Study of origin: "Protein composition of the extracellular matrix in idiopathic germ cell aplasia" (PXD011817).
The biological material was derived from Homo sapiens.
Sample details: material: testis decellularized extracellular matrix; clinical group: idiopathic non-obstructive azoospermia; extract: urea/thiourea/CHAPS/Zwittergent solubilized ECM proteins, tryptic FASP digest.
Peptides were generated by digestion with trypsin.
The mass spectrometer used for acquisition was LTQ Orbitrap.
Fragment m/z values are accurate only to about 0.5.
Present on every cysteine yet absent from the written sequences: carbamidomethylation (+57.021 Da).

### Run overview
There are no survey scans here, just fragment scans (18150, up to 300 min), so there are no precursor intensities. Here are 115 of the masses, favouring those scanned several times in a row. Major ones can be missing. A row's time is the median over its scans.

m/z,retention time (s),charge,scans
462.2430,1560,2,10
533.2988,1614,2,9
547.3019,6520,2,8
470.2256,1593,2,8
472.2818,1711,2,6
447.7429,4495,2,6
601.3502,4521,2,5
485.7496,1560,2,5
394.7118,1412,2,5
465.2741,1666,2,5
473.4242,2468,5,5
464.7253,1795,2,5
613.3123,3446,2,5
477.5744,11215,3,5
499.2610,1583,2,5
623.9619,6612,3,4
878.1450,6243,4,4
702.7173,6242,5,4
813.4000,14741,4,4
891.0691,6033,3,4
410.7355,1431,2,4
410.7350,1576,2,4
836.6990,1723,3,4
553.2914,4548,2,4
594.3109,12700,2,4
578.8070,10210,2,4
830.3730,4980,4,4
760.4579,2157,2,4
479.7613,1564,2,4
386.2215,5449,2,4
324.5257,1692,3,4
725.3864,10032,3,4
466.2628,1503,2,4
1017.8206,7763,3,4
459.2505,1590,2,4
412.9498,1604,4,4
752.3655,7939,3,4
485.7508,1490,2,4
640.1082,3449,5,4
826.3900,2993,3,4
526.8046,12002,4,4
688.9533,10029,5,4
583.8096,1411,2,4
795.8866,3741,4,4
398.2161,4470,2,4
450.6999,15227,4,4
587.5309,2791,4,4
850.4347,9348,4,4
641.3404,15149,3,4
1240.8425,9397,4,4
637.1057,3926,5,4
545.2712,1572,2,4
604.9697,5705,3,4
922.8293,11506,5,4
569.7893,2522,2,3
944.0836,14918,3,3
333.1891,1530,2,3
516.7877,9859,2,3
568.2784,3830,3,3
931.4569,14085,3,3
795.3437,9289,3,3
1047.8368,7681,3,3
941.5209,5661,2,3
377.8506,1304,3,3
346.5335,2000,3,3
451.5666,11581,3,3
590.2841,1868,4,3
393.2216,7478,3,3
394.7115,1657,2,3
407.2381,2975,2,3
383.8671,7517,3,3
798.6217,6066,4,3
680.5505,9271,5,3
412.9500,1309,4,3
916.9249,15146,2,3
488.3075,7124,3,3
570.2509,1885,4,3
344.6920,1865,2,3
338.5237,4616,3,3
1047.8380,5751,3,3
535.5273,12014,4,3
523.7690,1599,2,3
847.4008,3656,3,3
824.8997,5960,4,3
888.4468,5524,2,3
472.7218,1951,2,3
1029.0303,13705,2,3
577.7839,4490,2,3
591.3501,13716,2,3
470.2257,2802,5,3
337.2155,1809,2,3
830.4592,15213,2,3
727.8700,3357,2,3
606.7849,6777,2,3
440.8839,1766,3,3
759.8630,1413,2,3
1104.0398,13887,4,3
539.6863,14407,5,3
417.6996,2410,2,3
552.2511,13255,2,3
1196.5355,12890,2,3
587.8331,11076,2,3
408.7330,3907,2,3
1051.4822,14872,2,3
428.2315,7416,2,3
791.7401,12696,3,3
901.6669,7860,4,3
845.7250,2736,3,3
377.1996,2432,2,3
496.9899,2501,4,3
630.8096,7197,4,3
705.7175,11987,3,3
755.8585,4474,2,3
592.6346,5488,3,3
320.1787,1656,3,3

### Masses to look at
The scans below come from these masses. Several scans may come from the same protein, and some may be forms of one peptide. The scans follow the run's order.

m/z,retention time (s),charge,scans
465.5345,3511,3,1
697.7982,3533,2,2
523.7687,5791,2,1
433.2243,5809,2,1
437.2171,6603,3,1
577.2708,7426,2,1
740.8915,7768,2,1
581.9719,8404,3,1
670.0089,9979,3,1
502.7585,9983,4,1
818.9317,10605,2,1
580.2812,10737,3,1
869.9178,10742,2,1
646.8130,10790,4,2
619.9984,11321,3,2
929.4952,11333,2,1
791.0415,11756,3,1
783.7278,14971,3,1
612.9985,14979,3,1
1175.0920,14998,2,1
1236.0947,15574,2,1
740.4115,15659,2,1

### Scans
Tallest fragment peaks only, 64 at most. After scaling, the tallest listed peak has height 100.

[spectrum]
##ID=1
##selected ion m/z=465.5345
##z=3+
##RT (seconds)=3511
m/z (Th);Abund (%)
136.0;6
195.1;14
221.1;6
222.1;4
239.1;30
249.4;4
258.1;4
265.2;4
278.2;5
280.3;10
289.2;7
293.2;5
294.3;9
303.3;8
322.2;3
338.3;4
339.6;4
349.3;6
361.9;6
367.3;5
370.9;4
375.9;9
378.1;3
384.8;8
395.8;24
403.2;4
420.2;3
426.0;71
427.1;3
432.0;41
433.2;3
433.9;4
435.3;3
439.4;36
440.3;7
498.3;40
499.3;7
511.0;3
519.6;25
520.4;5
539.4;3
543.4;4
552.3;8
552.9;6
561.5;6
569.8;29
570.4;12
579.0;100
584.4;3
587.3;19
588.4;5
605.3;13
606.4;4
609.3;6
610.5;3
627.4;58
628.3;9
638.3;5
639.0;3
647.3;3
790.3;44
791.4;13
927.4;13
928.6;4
Matched peaks: y2 338.3 | y3 498.3 | y4 627.4 | y5 790.3 | y5++ 395.8 | y6 927.4 | y8++ 579.0 | y9++ 647.3 | y9+++ 432.0 | b2 239.1 | b5 605.3 | b5++ 303.3 | b6++ 384.8 | y4-H2O 609.3 | y8-H2O++ 569.8 | b3-H2O 322.2 | b5-H2O 587.3 | b6-H2O++ 375.9 | imm(Y) 136.0 | y3 iso1 499.3 | b5-H2O iso1 588.4 | b5 iso1 606.4 | y4-H2O iso1 610.5 | y4 iso1 628.3 | y5 iso1 791.4 | y6 iso1 928.6
Peptide: THTQHYECYR
How sure: 0.90
From: Septin-14 (SEPTIN14, Q6ZU15)

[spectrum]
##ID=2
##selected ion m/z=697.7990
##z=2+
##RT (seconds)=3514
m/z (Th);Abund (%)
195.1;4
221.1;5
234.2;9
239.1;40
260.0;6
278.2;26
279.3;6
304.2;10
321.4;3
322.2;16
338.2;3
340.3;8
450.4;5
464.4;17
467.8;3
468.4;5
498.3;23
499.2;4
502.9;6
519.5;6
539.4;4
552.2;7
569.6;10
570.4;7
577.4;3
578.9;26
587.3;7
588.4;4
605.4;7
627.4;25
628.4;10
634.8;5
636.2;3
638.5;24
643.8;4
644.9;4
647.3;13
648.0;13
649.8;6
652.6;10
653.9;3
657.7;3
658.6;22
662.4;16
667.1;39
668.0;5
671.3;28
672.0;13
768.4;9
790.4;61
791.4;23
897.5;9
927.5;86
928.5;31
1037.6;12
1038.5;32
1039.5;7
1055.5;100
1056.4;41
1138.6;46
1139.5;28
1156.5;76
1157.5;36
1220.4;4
Same neutral mass as scan 1, in a different charge state and at about the same time. Shared peaks include scan 1's b5, y2, y3, y4, y5, y6, y8++ and y9++.
Matched peaks: y2 338.2 | y3 498.3 | y4 627.4 | y5 790.4 | y6 927.5 | y6++ 464.4 | y7 1055.5 | y8 1156.5 | y8++ 578.9 | y9++ 647.3 | b2 239.1 | b3 340.3 | b4 468.4 | b5 605.4 | b6 768.4 | b7 897.5 | b9 1220.4 | y7-NH3 1038.5 | y9-H2O++ 638.5 | b2-H2O 221.1 | b3-H2O 322.2 | b4-H2O 450.4 | b5-H2O 587.3 | a5 577.4 | y3 iso1 499.2 | y4 iso1 628.4 | y5 iso1 791.4 | y6 iso1 928.5 | y7 iso1 1056.4 | y8 iso1 1157.5
Peptide: THTQHYECYR
How sure: 0.99
From: Septin-14 (SEPTIN14, Q6ZU15)

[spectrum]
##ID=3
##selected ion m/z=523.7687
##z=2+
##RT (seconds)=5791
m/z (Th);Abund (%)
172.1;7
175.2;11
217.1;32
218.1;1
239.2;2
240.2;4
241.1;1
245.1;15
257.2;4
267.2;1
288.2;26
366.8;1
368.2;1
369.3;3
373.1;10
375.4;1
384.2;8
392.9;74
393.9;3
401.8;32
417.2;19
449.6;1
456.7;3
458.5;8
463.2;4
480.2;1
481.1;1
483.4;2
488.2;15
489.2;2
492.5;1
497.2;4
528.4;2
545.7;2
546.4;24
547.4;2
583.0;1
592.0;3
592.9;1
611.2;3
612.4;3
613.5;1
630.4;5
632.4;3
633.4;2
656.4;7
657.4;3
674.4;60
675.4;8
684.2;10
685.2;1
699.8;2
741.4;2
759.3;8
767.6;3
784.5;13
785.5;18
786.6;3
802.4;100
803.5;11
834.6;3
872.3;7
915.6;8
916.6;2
Matched peaks: y1 175.2 | y2 288.2 | y3 417.2 | y4 546.4 | y5 674.4 | y6 802.4 | y6++ 401.8 | y7 915.6 | y7++ 458.5 | b2 245.1 | b3 373.1 | b5 630.4 | b6 759.3 | b7 872.3 | y5-H2O 656.4 | y6-H2O 784.5 | y6-NH3 785.5 | y6-H2O++ 392.9 | b5-H2O 612.4 | a2 217.1 | y4 iso1 547.4 | b5-H2O iso1 613.5 | y5 iso1 675.4 | y6-NH3 iso1 786.6 | y6 iso1 803.5 | y7 iso1 916.6
Peptide: MIQQEEIR
How sure: 0.99
From: Septin-14 (SEPTIN14, Q6ZU15) (or a close relative)

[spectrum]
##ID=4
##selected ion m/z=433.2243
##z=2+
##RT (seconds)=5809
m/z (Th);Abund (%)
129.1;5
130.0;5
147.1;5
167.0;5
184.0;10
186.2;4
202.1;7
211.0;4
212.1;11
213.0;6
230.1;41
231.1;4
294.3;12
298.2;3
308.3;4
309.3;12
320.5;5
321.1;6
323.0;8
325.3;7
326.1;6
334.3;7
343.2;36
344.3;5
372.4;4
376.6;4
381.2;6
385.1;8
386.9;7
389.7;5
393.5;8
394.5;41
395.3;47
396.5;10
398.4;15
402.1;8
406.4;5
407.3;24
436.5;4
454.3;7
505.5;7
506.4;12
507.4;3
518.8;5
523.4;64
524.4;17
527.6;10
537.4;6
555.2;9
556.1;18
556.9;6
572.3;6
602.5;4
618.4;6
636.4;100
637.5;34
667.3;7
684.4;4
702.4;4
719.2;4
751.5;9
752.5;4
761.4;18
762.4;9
Matched peaks: y1 147.1 | y2 294.3 | y3 395.3 | y4 523.4 | y5 636.4 | y6 751.5 | b2 230.1 | b3 343.2 | b5 572.3 | y5-H2O 618.4 | b2-H2O 212.1 | b4-NH3 454.3 | b5-NH3 555.2 | b6-NH3 702.4 | a2 202.1 | y4 iso1 524.4 | y5 iso1 637.5 | y6 iso1 752.5
Peptide: NDLQTFK
How sure: 0.99
From: Septin-14 (SEPTIN14, Q6ZU15)

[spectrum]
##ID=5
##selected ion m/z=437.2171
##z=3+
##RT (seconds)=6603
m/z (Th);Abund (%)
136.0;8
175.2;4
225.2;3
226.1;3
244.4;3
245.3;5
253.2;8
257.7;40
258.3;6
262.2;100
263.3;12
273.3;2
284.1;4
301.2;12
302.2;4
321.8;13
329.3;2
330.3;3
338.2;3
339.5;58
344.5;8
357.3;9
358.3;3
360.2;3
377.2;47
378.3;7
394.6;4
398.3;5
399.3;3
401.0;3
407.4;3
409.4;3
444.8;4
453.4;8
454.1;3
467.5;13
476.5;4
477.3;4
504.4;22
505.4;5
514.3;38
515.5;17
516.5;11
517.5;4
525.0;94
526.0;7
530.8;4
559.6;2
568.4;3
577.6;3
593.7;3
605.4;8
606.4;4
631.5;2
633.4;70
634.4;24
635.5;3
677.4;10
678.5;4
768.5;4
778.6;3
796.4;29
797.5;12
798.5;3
Matched peaks: y1 175.2 | y2 262.2 | y3 377.2 | y4 514.3 | y4++ 257.7 | y5 677.4 | y5++ 339.5 | y7++ 477.3 | b3 357.3 | b4 504.4 | b5 633.4 | b6 796.4 | b7++ 467.5 | b8++ 525.0 | y3-NH3 360.2 | a3 329.3 | imm(Y) 136.0 | b3 iso1 358.3 | y3 iso1 378.3 | b4 iso1 505.4 | b5 iso1 634.4 | y5 iso1 678.5 | b6 iso1 797.5
Peptide: RSLFEYHDSR
How sure: 0.99
From: Septin-14 (SEPTIN14, Q6ZU15)

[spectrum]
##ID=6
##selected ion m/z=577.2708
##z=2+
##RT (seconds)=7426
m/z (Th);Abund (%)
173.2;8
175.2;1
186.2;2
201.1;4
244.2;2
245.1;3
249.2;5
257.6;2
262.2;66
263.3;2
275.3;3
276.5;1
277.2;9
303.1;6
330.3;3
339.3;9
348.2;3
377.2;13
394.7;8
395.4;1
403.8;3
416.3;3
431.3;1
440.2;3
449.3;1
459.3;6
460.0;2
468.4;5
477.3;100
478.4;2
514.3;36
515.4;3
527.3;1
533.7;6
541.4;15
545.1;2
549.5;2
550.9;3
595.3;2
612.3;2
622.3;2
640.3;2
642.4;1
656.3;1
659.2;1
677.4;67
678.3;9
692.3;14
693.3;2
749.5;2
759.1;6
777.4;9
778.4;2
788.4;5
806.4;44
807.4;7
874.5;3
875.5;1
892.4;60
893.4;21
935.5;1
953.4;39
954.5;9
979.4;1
Compared with scan 5, this peptide measures about 156.10 Da lighter. The peaks in common include scan 5's y1, y2, y3, y4, y4++, y5 and y5++. Moved by the same mass: scan 5's b3 to 201.1 (b2 here), b4 to 348.2 (b3 here).
Matched peaks: y1 175.2 | y2 262.2 | y3 377.2 | y4 514.3 | y4++ 257.6 | y5 677.4 | y5++ 339.3 | y6 806.4 | y6++ 403.8 | y7 953.4 | y8++ 533.7 | b2 201.1 | b3 348.2 | b6 777.4 | b7 892.4 | b8 979.4 | y2-H2O 244.2 | y2-NH3 245.1 | y6-H2O 788.4 | y6-H2O++ 394.7 | b3-H2O 330.3 | b4-H2O 459.3 | b5-H2O 622.3 | b7-H2O 874.5 | a2 173.2 | b4 or y7++ 477.3 | y4 iso1 515.4 | y5 iso1 678.3 | b6 iso1 778.4 | y6 iso1 807.4 | b7-H2O iso1 875.5 | b7 iso1 893.4 | y7 iso1 954.5
Peptide: SLFEYHDSR
How sure: 0.99
From: Septin-14 (SEPTIN14, Q6ZU15)

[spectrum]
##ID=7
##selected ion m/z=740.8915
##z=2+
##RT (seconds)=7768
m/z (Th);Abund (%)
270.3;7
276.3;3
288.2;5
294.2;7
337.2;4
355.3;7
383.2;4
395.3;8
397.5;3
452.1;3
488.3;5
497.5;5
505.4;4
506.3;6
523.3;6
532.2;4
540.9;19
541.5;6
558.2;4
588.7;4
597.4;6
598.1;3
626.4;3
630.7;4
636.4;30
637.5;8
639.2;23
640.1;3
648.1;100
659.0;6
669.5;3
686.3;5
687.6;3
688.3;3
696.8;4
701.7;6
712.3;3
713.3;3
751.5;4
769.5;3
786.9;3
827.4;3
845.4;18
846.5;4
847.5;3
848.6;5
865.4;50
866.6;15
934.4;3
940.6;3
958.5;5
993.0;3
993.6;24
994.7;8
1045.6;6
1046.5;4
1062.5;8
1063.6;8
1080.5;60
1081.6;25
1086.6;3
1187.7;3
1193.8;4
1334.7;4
Compared with scan 4, this peptide measures about 615.33 Da heavier. Shared peaks include scan 4's y2, y3, y4, y5 and y6. Moved by the same mass: that scan's b2 to 845.4 (b8 here), b3 to 958.5 (b9 here), b5 to 1187.7 (b11 here).
Matched peaks: y2 294.2 | y3 395.3 | y4 523.3 | y5 636.4 | y6 751.5 | y7 865.4 | y8 993.6 | y9 1080.5 | y9++ 540.9 | y10++ 597.4 | y11++ 648.1 | b3 288.2 | b5 488.3 | b8 845.4 | b9 958.5 | b10 1086.6 | b11 1187.7 | b12 1334.7 | y4-H2O 505.4 | y4-NH3 506.3 | y9-H2O 1062.5 | y9-NH3 1063.6 | b3-H2O 270.3 | b4-H2O 383.2 | b7-H2O 712.3 | b8-H2O 827.4 | y5 iso1 637.5 | b8 iso1 846.5 | y7 iso1 866.6 | y8 iso1 994.7 | y9 iso1 1081.6
Peptide: ADTISKNDLQTFK
How sure: 0.99
From: Septin-14 (SEPTIN14, Q6ZU15)

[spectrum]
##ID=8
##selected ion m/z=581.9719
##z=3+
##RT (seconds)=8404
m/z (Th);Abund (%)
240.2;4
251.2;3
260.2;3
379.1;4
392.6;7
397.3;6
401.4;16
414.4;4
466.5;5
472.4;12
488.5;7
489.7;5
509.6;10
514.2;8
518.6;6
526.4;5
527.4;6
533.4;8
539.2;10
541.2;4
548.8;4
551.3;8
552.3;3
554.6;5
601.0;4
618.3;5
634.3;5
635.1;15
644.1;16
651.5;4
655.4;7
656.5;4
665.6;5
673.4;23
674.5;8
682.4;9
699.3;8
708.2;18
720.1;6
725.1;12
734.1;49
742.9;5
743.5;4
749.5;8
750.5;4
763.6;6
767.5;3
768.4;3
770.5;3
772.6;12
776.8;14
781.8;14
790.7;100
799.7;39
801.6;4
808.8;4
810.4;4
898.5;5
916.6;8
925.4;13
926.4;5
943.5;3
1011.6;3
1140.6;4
Matched peaks: y2 260.2 | y3 397.3 | y4 526.4 | y5 673.4 | y6 801.6 | y6++ 401.4 | y7 916.6 | y10++ 644.1 | y11++ 708.2 | y12++ 772.6 | y13+++ 539.2 | b8 943.5 | b12++ 742.9 | b13++ 799.7 | y5-H2O 655.4 | y10-H2O++ 635.1 | b6-H2O 682.4 | b7-H2O 810.4 | b8-H2O 925.4 | b12-H2O++ 734.1 | b13-H2O++ 790.7 | b8++ or y11+++ 472.4 | b8-H2O iso1 926.4
Peptide: EAEKELQDKFEHLK
How sure: 0.99
From: Septin-14 (SEPTIN14, Q6ZU15)

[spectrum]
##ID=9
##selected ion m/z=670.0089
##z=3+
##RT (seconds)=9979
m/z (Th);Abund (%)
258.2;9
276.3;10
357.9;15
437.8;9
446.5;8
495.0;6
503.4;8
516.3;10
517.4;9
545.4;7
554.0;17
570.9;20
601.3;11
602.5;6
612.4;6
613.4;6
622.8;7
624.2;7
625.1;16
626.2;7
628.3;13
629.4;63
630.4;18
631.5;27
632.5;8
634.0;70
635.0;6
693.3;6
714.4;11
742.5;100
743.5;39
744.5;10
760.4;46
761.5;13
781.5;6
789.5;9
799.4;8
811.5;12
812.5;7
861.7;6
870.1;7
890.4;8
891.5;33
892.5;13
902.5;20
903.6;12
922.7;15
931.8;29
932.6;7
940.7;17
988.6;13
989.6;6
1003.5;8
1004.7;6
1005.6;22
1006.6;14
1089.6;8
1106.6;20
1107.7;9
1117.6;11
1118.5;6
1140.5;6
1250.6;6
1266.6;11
Matched peaks: y2 276.3 | y4 517.4 | y5 631.5 | y6 760.4 | y7 891.5 | y7++ 446.5 | y8 1005.6 | y8++ 503.4 | y9 1106.6 | y9++ 554.0 | y10 1266.6 | y10++ 634.0 | y14++ 870.1 | b4 516.3 | b5 629.4 | b6 742.5 | b7 902.5 | b8 1003.5 | b9 1117.6 | b15++ 931.8 | y5-H2O 613.4 | b5-NH3 612.4 | b15-H2O++ 922.7 | a6 714.4 | y9-NH3 or a9 1089.6 | b5 iso1 630.4 | y5 iso1 632.5 | b6 iso1 743.5 | y6 iso1 761.5 | y7 iso1 892.5 | b7 iso1 903.6 | y8 iso1 1006.6 | y9 iso1 1107.7 | b9 iso1 1118.5
Peptide: LRDMLLCTNMENLKEK
How sure: 0.99
From: Septin-14 (SEPTIN14, Q6ZU15)

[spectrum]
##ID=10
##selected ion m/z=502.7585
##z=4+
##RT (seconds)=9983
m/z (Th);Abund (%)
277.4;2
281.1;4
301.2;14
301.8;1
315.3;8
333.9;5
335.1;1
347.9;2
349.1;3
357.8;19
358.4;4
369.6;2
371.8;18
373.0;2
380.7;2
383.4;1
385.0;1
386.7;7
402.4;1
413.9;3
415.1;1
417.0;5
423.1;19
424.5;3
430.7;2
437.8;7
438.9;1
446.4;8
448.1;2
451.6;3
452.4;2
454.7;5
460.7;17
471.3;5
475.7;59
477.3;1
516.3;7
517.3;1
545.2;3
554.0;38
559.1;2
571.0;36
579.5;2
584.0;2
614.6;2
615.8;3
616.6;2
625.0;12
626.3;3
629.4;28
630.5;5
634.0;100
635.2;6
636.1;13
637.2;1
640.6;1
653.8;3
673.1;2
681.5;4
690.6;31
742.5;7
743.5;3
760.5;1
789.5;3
Same neutral mass as scan 9, at another charge and at about the same time. The peaks in common include that scan's b4, b5, y7++, y9++ and y10++.
Matched peaks: y7++ 446.4 | y9++ 554.0 | y10++ 634.0 | y10+++ 423.1 | y11++ 690.6 | y11+++ 460.7 | b4 516.3 | b5 629.4 | b6++ 371.8 | b10++ or y10-H2O++ 625.0 | b4 iso1 517.3 | b5 iso1 630.5
Peptide: LRDMLLCTNMENLKEK
How sure: 0.99
From: Septin-14 (SEPTIN14, Q6ZU15)

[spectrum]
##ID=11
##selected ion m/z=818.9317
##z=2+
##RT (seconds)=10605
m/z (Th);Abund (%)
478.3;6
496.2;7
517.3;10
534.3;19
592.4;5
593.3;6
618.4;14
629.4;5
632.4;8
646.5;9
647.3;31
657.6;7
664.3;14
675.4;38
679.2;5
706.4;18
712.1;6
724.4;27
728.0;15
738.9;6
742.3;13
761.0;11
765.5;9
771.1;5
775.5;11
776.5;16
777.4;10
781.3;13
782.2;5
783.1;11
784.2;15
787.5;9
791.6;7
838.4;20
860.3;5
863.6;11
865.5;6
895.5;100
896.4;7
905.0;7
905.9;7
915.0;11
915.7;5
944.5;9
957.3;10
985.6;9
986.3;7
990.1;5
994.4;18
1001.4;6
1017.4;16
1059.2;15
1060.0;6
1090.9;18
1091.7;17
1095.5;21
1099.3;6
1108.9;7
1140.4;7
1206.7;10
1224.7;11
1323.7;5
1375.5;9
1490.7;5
Matched peaks: y5 618.4 | y6 675.4 | y7 838.4 | y8 895.5 | y9 994.4 | y10 1095.5 | y11 1224.7 | y12 1323.7 | y13++ 712.1 | b7 742.3 | b13 1375.5 | b14 1490.7 | y11-H2O 1206.7 | b7-H2O 724.4 | b9-H2O 944.5 | b10-H2O 1001.4 | y8 iso1 896.4
Peptide: LTVVETVGYGDQIDK
How sure: 0.99
From: Septin-14 (SEPTIN14, Q6ZU15)

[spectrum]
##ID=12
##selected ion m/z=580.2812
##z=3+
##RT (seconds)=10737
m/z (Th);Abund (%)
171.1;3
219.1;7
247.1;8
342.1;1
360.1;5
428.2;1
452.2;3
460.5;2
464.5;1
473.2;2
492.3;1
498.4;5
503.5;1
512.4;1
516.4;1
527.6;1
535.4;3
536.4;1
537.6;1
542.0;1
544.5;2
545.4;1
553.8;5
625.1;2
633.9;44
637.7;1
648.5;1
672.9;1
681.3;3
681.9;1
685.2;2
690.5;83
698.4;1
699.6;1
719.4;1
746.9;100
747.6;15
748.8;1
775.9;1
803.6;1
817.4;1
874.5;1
Compared with scan 9, this peptide measures about 269.18 Da lighter. Shared peaks include that scan's y9++ and y10++. Shifted by that mass: scan 9's b4 to 247.1 (b2 here), b5 to 360.1 (b3 here), b6 to 473.2 (b4 here).
Matched peaks: y9++ 553.8 | y10++ 633.9 | y11++ 690.5 | y12++ 746.9 | y12+++ 498.4 | b2 247.1 | b3 360.1 | b4 473.2 | y11-H2O++ 681.3 | a2 219.1
Peptide: DMLLCTNMENLKEK
How sure: 0.90
From: Septin-14 (SEPTIN14, Q6ZU15)

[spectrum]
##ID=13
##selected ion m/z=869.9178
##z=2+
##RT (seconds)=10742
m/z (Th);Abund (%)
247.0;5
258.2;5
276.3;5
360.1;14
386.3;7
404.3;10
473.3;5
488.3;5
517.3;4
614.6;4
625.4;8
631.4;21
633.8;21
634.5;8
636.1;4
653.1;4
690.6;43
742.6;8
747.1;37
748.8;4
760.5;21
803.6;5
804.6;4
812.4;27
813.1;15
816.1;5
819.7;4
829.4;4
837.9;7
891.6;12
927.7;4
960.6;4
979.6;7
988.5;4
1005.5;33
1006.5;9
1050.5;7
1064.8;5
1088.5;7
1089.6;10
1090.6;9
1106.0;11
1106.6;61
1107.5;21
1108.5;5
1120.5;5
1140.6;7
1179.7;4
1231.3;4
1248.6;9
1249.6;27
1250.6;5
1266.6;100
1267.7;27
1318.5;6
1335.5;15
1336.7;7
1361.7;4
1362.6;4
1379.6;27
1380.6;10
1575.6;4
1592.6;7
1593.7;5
The same neutral mass as scan 12, at another charge and at about the same time. Shared peaks include that scan's b2, b3, b4, y10++, y11++ and y12++.
Matched peaks: y2 276.3 | y3 404.3 | y4 517.3 | y5 631.4 | y6 760.5 | y7 891.6 | y8 1005.5 | y9 1106.6 | y10 1266.6 | y10++ 633.8 | y11 1379.6 | y11++ 690.6 | y12++ 747.1 | y13++ 812.4 | b2 247.0 | b3 360.1 | b4 473.3 | b8 979.6 | b11 1335.5 | b13 1592.6 | y2-H2O 258.2 | y3-H2O 386.3 | y6-H2O 742.6 | y8-NH3 988.5 | y9-H2O 1088.5 | y9-NH3 1089.6 | y10-H2O 1248.6 | y10-NH3 1249.6 | y11-H2O 1361.7 | b11-NH3 1318.5 | b13-NH3 1575.6 | y8 iso1 1006.5 | y9-NH3 iso1 1090.6 | y9 iso1 1107.5 | y10-NH3 iso1 1250.6 | y10 iso1 1267.7 | b11 iso1 1336.7 | y11 iso1 1380.6 | b13 iso1 1593.7
Peptide: DMLLCTNMENLKEK
How sure: 0.99
From: Septin-14 (SEPTIN14, Q6ZU15)

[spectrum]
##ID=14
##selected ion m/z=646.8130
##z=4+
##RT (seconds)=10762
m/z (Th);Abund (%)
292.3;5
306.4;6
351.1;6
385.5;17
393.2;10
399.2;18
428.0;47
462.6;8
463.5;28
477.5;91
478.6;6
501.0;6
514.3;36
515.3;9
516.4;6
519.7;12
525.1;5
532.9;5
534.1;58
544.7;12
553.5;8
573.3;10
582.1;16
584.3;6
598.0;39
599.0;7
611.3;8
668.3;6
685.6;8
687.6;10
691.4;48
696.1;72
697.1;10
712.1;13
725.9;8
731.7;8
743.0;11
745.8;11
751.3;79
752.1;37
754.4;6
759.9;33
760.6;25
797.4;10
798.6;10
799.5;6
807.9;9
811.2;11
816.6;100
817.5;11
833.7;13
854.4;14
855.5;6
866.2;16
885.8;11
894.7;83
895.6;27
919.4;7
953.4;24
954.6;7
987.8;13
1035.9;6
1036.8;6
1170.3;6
Matched peaks: y3 393.2 | y5 668.3 | y7 919.4 | y9++ 582.1 | y11++ 696.1 | y12++ 759.9 | y13++ 816.6 | y13+++ 544.7 | y14++ 866.2 | y15++ 894.7 | y16++ 987.8 | y17++ 1035.9 | y17+++ 691.4 | b3 351.1 | b4 514.3 | b5 611.3 | b6 797.4 | b7 854.4 | b7++ 428.0 | b8 953.4 | b8++ 477.5 | b9++ 534.1 | b10++ 598.0 | b12++ 712.1 | b14++ 833.7 | b18+++ 731.7 | b19++ 1170.3 | b6++ or b10+++ 399.2 | b4 iso1 515.3 | b7 iso1 855.5 | b8 iso1 954.6
Peptide: GRHYPWGVLQVENENHCDFVK
How sure: 0.99
From: Septin-14 (SEPTIN14, Q6ZU15)

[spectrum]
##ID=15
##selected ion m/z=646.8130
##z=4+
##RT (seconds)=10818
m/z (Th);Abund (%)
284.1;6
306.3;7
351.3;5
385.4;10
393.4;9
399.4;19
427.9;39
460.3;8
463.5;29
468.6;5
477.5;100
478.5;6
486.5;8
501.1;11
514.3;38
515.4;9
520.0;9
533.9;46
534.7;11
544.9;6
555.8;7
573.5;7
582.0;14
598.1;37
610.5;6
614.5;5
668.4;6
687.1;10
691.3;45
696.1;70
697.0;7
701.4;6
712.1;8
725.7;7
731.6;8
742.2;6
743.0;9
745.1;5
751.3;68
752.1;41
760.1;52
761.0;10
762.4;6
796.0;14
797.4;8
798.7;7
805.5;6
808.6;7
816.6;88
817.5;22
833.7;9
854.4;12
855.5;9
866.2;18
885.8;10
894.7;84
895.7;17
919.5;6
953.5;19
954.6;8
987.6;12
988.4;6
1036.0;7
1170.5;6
Same precursor as scan 14. Shared peaks include that scan's y11++, y12++, y13++, y14++, y15++, y16++, y17++ and y17+++.
Matched peaks: y3 393.4 | y5 668.4 | y6 805.5 | y7 919.5 | y7++ 460.3 | y9++ 582.0 | y11++ 696.1 | y12++ 760.1 | y13++ 816.6 | y14++ 866.2 | y15++ 894.7 | y16++ 987.6 | y17++ 1036.0 | y17+++ 691.3 | b3 351.3 | b4 514.3 | b5++ 306.3 | b6 797.4 | b6++ 399.4 | b7 854.4 | b7++ 427.9 | b8 953.5 | b8++ 477.5 | b9++ 533.9 | b10++ 598.1 | b12++ 712.1 | b14++ 833.7 | b18+++ 731.6 | y11-H2O++ or b17-H2O+++ 687.1 | b4 iso1 515.4 | b8 iso1 954.6
Peptide: GRHYPWGVLQVENENHCDFVK
How sure: 0.99
From: Septin-14 (SEPTIN14, Q6ZU15)

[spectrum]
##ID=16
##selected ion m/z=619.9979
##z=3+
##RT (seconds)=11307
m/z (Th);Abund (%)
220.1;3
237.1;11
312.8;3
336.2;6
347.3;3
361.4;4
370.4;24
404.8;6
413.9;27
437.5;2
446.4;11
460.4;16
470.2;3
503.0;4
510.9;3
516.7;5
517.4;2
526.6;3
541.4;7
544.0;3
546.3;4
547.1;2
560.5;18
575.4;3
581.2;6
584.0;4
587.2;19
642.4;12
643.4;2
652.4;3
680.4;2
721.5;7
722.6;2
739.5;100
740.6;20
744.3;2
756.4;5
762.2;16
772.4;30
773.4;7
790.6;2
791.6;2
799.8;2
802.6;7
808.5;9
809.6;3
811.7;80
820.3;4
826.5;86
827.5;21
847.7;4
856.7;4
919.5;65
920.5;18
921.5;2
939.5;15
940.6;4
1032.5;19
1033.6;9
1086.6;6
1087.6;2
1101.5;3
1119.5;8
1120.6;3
Matched peaks: y3 347.3 | y5 541.4 | y6 642.4 | y7 739.5 | y7++ 370.4 | y8 826.5 | y8++ 413.9 | y9 939.5 | y9++ 470.2 | y10 1086.6 | y10++ 544.0 | y13++ 762.2 | y14++ 811.7 | y15+++ 587.2 | b2 237.1 | b3 336.2 | b6 772.4 | b7 919.5 | b7++ 460.4 | b8 1032.5 | b8++ 516.7 | b9 1119.5 | b9++ 560.5 | b13++ 756.4 | b15++ 856.7 | y7-H2O 721.5 | y8-H2O 808.5 | b9-H2O 1101.5 | y6 iso1 643.4 | y7-H2O iso1 722.6 | y7 iso1 740.6 | b6 iso1 773.4 | y8-H2O iso1 809.6 | y8 iso1 827.5 | b7 iso1 920.5 | y9 iso1 940.6 | b8 iso1 1033.6 | y10 iso1 1087.6 | b9 iso1 1120.6
Peptide: VHVCLYFISPTGHSLK
How sure: 0.99
From: Septin-14 (SEPTIN14, Q6ZU15)

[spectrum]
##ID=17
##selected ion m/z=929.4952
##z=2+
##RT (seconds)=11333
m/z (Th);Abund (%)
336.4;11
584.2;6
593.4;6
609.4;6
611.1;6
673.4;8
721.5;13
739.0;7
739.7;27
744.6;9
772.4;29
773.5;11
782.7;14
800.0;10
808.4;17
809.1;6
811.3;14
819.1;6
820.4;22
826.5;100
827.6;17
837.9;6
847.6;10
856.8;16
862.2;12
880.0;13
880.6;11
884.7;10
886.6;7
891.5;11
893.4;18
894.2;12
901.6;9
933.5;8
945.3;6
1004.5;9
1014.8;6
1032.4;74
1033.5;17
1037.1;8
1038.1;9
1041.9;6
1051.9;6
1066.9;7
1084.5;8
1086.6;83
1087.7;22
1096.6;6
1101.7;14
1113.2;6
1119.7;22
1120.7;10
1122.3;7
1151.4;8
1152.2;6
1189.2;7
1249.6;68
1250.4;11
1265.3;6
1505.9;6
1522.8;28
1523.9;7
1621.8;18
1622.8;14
The same neutral mass as scan 16, at another charge and at about the same time. The peaks in common include that scan's b3, b6, b8, b9, y7, y8, y10 and y14++.
Matched peaks: y7 739.7 | y8 826.5 | y10 1086.6 | y11 1249.6 | y13 1522.8 | y14 1621.8 | y14++ 811.3 | y15++ 880.0 | b3 336.4 | b5 609.4 | b6 772.4 | b8 1032.4 | b9 1119.7 | b14++ 800.0 | y7-H2O 721.5 | y8-H2O 808.4 | y13-NH3 1505.9 | b7-H2O 901.6 | b8-H2O 1014.8 | b9-H2O 1101.7 | a6 744.6 | a7 891.5 | b6 iso1 773.5 | y8 iso1 827.6 | b8 iso1 1033.5 | y10 iso1 1087.7 | b9 iso1 1120.7 | y13 iso1 1523.9 | y14 iso1 1622.8
Peptide: VHVCLYFISPTGHSLK
How sure: 0.99
From: Septin-14 (SEPTIN14, Q6ZU15)

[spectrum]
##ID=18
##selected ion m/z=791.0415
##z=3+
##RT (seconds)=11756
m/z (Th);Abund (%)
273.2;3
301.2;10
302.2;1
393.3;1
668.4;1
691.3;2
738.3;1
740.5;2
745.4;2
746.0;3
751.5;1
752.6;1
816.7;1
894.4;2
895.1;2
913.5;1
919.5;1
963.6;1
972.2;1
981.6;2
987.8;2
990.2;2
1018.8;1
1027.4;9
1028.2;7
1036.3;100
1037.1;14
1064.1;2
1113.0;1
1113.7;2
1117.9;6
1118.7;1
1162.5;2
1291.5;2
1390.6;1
Compared with scan 14, the neutral mass is about 213.12 Da lighter. Recurring here: that scan's y3, y5, y16++ and y17++. Moved by the same mass: that scan's b4 to 301.2 (b2 here).
Matched peaks: y3 393.3 | y5 668.4 | y9 1162.5 | y10 1291.5 | y11 1390.6 | y16++ 987.8 | y17++ 1036.3 | y18++ 1117.9 | y18+++ 745.4 | b2 301.2 | b16++ 990.2 | a2 273.2 | y17-NH3++ or y17-H2O++ 1027.4
Peptide: HYPWGVLQVENENHCDFVK
How sure: 0.99
From: Septin-14 (SEPTIN14, Q6ZU15)

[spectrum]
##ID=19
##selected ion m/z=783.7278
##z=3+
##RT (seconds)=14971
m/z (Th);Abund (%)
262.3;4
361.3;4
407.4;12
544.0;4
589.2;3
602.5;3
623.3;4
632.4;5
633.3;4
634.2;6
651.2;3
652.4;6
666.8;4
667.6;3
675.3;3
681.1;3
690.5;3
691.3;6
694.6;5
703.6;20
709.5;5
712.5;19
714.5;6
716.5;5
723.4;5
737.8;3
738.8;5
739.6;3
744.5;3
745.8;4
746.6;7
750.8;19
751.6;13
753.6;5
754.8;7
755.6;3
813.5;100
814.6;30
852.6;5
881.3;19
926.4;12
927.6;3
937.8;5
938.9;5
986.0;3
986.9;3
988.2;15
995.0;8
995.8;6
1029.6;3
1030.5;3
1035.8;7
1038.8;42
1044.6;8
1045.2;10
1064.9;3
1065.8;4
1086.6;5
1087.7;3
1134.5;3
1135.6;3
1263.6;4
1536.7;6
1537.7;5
Matched peaks: y2 262.3 | y3 361.3 | y5 602.5 | y6 716.5 | y7 813.5 | y7++ 407.4 | y8 926.4 | y9 1086.6 | y9++ 544.0 | y14++ 852.6 | y15++ 881.3 | y17++ 988.2 | y18++ 1038.8 | b5 589.2 | b10 1134.5 | b11 1263.6 | b11++ 632.4 | b12++ 712.5 | b13 1536.7 | b17++ 995.0 | b18++ 1044.6 | b12-H2O++ 703.6 | y7 iso1 814.6 | y8 iso1 927.6 | y9 iso1 1087.7 | b13 iso1 1537.7
Peptide: CLTTIGHFGFECLPNQLVSR
How sure: 0.99
From: Septin-14 (SEPTIN14, Q6ZU15)

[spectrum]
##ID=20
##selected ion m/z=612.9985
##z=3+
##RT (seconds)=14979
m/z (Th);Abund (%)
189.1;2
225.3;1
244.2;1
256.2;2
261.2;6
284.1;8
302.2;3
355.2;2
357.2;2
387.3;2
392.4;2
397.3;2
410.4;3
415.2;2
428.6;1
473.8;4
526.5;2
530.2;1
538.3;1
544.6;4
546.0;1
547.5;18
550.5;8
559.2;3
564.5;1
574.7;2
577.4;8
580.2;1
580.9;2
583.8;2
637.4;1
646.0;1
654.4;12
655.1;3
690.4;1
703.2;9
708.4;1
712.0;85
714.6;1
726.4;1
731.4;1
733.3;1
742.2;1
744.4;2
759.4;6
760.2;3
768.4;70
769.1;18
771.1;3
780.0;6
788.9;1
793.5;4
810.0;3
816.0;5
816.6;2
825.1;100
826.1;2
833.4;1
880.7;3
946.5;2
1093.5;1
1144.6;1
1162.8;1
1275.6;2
Matched peaks: y2 261.2 | y8 946.5 | y8++ 473.8 | y9++ 547.5 | y11++ 654.4 | y12++ 712.0 | y13++ 768.4 | y14++ 825.1 | y14+++ 550.5 | b3 302.2 | b4 415.2 | b7 744.4 | y13-H2O++ 759.4 | y14-H2O++ 816.0 | b3-H2O 284.1 | b14-H2O++ 780.0 | a4 387.3 | y12-H2O++ or y12-NH3++ 703.2
Peptide: STLIDTLFNTNLKDNK
How sure: 0.99
From: Septin-14 (SEPTIN14, Q6ZU15)

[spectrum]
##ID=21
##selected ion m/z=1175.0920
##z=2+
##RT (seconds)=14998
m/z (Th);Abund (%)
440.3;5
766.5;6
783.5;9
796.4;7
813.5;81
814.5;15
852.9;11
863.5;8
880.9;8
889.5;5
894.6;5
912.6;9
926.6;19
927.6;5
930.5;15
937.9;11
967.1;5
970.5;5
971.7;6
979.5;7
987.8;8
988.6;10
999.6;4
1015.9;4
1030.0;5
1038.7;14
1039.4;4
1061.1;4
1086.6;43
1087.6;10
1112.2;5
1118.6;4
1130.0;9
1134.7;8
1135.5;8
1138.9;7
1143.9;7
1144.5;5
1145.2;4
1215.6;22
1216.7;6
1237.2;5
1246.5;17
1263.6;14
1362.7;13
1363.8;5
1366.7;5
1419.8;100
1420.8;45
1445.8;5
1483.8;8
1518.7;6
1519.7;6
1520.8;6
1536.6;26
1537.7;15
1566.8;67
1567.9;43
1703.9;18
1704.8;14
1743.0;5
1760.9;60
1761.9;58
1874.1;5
The same neutral mass as scan 19, in a different charge state and at about the same time. The peaks in common include scan 19's b11, y7, y8, y9, y14++, y15++, y17++ and y18++.
Matched peaks: y7 813.5 | y8 926.6 | y9 1086.6 | y10 1215.6 | y11 1362.7 | y12 1419.8 | y13 1566.8 | y14 1703.9 | y14++ 852.9 | y15 1760.9 | y15++ 880.9 | y16 1874.1 | y17++ 987.8 | y18++ 1038.7 | b7 783.5 | b8 930.5 | b10 1134.7 | b11 1263.6 | y7-NH3 796.4 | y15-H2O 1743.0 | b8-H2O 912.6 | b11-NH3 1246.5 | b13-H2O 1518.7 | b13-NH3 1519.7 | y7 iso1 814.5 | y8 iso1 927.6 | y9 iso1 1087.6 | y10 iso1 1216.7 | y11 iso1 1363.8 | y12 iso1 1420.8 | b13-NH3 iso1 1520.8 | y13 iso1 1567.9 | y14 iso1 1704.8 | y15 iso1 1761.9
Peptide: CLTTIGHFGFECLPNQLVSR
How sure: 0.99
From: Septin-14 (SEPTIN14, Q6ZU15)

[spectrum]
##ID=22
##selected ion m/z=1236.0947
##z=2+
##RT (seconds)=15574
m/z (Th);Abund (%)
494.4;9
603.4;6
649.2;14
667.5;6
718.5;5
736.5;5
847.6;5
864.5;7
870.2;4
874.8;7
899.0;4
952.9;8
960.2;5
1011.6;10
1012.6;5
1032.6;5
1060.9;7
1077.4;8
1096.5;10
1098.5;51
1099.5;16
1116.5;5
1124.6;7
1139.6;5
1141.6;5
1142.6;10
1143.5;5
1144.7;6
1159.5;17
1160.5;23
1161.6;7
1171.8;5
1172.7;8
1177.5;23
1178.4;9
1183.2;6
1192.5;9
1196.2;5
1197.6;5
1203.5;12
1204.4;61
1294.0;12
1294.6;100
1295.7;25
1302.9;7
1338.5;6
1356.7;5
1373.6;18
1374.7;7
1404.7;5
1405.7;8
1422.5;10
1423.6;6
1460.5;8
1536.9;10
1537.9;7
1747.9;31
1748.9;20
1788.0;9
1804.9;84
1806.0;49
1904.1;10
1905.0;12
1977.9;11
Matched peaks: y4 494.4 | y6 736.5 | y7 864.5 | y8 1011.6 | y9 1098.5 | y10 1197.6 | y11 1294.6 | y13 1536.9 | y15 1747.9 | y16 1804.9 | y17 1904.1 | b6 667.5 | b11 1177.5 | b13 1373.6 | b18 1977.9 | y6-H2O 718.5 | y12-H2O 1404.7 | y12-NH3 1405.7 | b6-H2O 649.2 | b11-H2O 1159.5 | b11-NH3 1160.5 | b13-NH3 1356.7 | y8 iso1 1012.6 | y9 iso1 1099.5 | b11-NH3 iso1 1161.6 | b11 iso1 1178.4 | y11 iso1 1295.7 | b13 iso1 1374.7 | y13 iso1 1537.9 | y15 iso1 1748.9 | y16 iso1 1806.0 | y17 iso1 1905.0
Peptide: M(ox)GFTDVGPNNQPVSFQEIFEAK
How sure: 0.99
From: Septin-14 (SEPTIN14, Q6ZU15)

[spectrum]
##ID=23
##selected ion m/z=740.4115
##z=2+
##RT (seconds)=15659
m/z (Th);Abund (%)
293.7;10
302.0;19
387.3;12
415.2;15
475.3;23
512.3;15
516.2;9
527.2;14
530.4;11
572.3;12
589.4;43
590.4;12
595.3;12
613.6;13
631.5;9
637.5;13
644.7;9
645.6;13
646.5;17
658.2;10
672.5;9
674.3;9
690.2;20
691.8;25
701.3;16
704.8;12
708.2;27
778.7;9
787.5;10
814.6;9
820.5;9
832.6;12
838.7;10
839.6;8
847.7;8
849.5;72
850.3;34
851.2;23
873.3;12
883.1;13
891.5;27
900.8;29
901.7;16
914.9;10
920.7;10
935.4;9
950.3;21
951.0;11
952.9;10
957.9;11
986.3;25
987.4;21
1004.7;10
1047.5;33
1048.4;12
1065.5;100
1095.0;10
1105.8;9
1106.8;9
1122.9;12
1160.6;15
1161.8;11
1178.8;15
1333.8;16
Compared with scan 20, the neutral mass is about 357.17 Da lighter. The peaks in common include that scan's b3 and b4. Shifted by that mass, divided by the ion's charge: scan 20's y8 to 589.4 (y5 here), y14++ to 646.5 (y11++ here).
Matched peaks: y4 475.3 | y5 589.4 | y7 849.5 | y9 1065.5 | y10 1178.8 | y11++ 646.5 | b3 302.0 | b4 415.2 | b5 530.4 | b6 631.5 | b8 891.5 | b10 1106.8 | b12 1333.8 | y5-NH3 572.3 | y10-H2O 1160.6 | b5-H2O 512.3 | a4 387.3 | y5 iso1 590.4 | y10-H2O iso1 1161.8
Peptide: STLIDTLFNTNLK
How sure: 0.99
From: Septin-14 (SEPTIN14, Q6ZU15)

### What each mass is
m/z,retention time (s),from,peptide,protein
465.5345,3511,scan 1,THTQHYECYR,SEPTIN14
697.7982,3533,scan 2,THTQHYECYR,SEPTIN14
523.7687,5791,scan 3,MIQQEEIR,SEPTIN14 (or a close relative)
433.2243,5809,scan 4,NDLQTFK,SEPTIN14
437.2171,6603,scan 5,RSLFEYHDSR,SEPTIN14
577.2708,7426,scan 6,SLFEYHDSR,SEPTIN14
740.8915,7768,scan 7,ADTISKNDLQTFK,SEPTIN14
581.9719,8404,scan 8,EAEKELQDKFEHLK,SEPTIN14
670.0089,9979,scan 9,LRDMLLCTNMENLKEK,SEPTIN14
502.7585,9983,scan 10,LRDMLLCTNMENLKEK,SEPTIN14
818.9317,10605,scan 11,LTVVETVGYGDQIDK,SEPTIN14
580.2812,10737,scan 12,DMLLCTNMENLKEK,SEPTIN14
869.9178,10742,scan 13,DMLLCTNMENLKEK,SEPTIN14
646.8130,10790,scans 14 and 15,GRHYPWGVLQVENENHCDFVK,SEPTIN14
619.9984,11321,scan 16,VHVCLYFISPTGHSLK,SEPTIN14
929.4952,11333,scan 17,VHVCLYFISPTGHSLK,SEPTIN14
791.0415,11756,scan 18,HYPWGVLQVENENHCDFVK,SEPTIN14
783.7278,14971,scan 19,CLTTIGHFGFECLPNQLVSR,SEPTIN14
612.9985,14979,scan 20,STLIDTLFNTNLKDNK,SEPTIN14
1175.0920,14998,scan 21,CLTTIGHFGFECLPNQLVSR,SEPTIN14
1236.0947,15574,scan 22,M(ox)GFTDVGPNNQPVSFQEIFEAK,SEPTIN14
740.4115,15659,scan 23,STLIDTLFNTNLK,SEPTIN14

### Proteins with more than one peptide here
- Scans 1, 2, 3, 4, 5, 6, 7, 8, 9, 10, 11, 12, 13, 14, 15, 16, 17, 18, 19, 20, 21, 22 and 23: 17 peptides of Septin-14 (SEPTIN14, Q6ZU15). These scans cover residues 26-45, 66-81, 107-121, 148-173, 196-208, 263-309, 316-337 and 369-390 of its 432 residues. 1 of the peptides could also come from a close relative.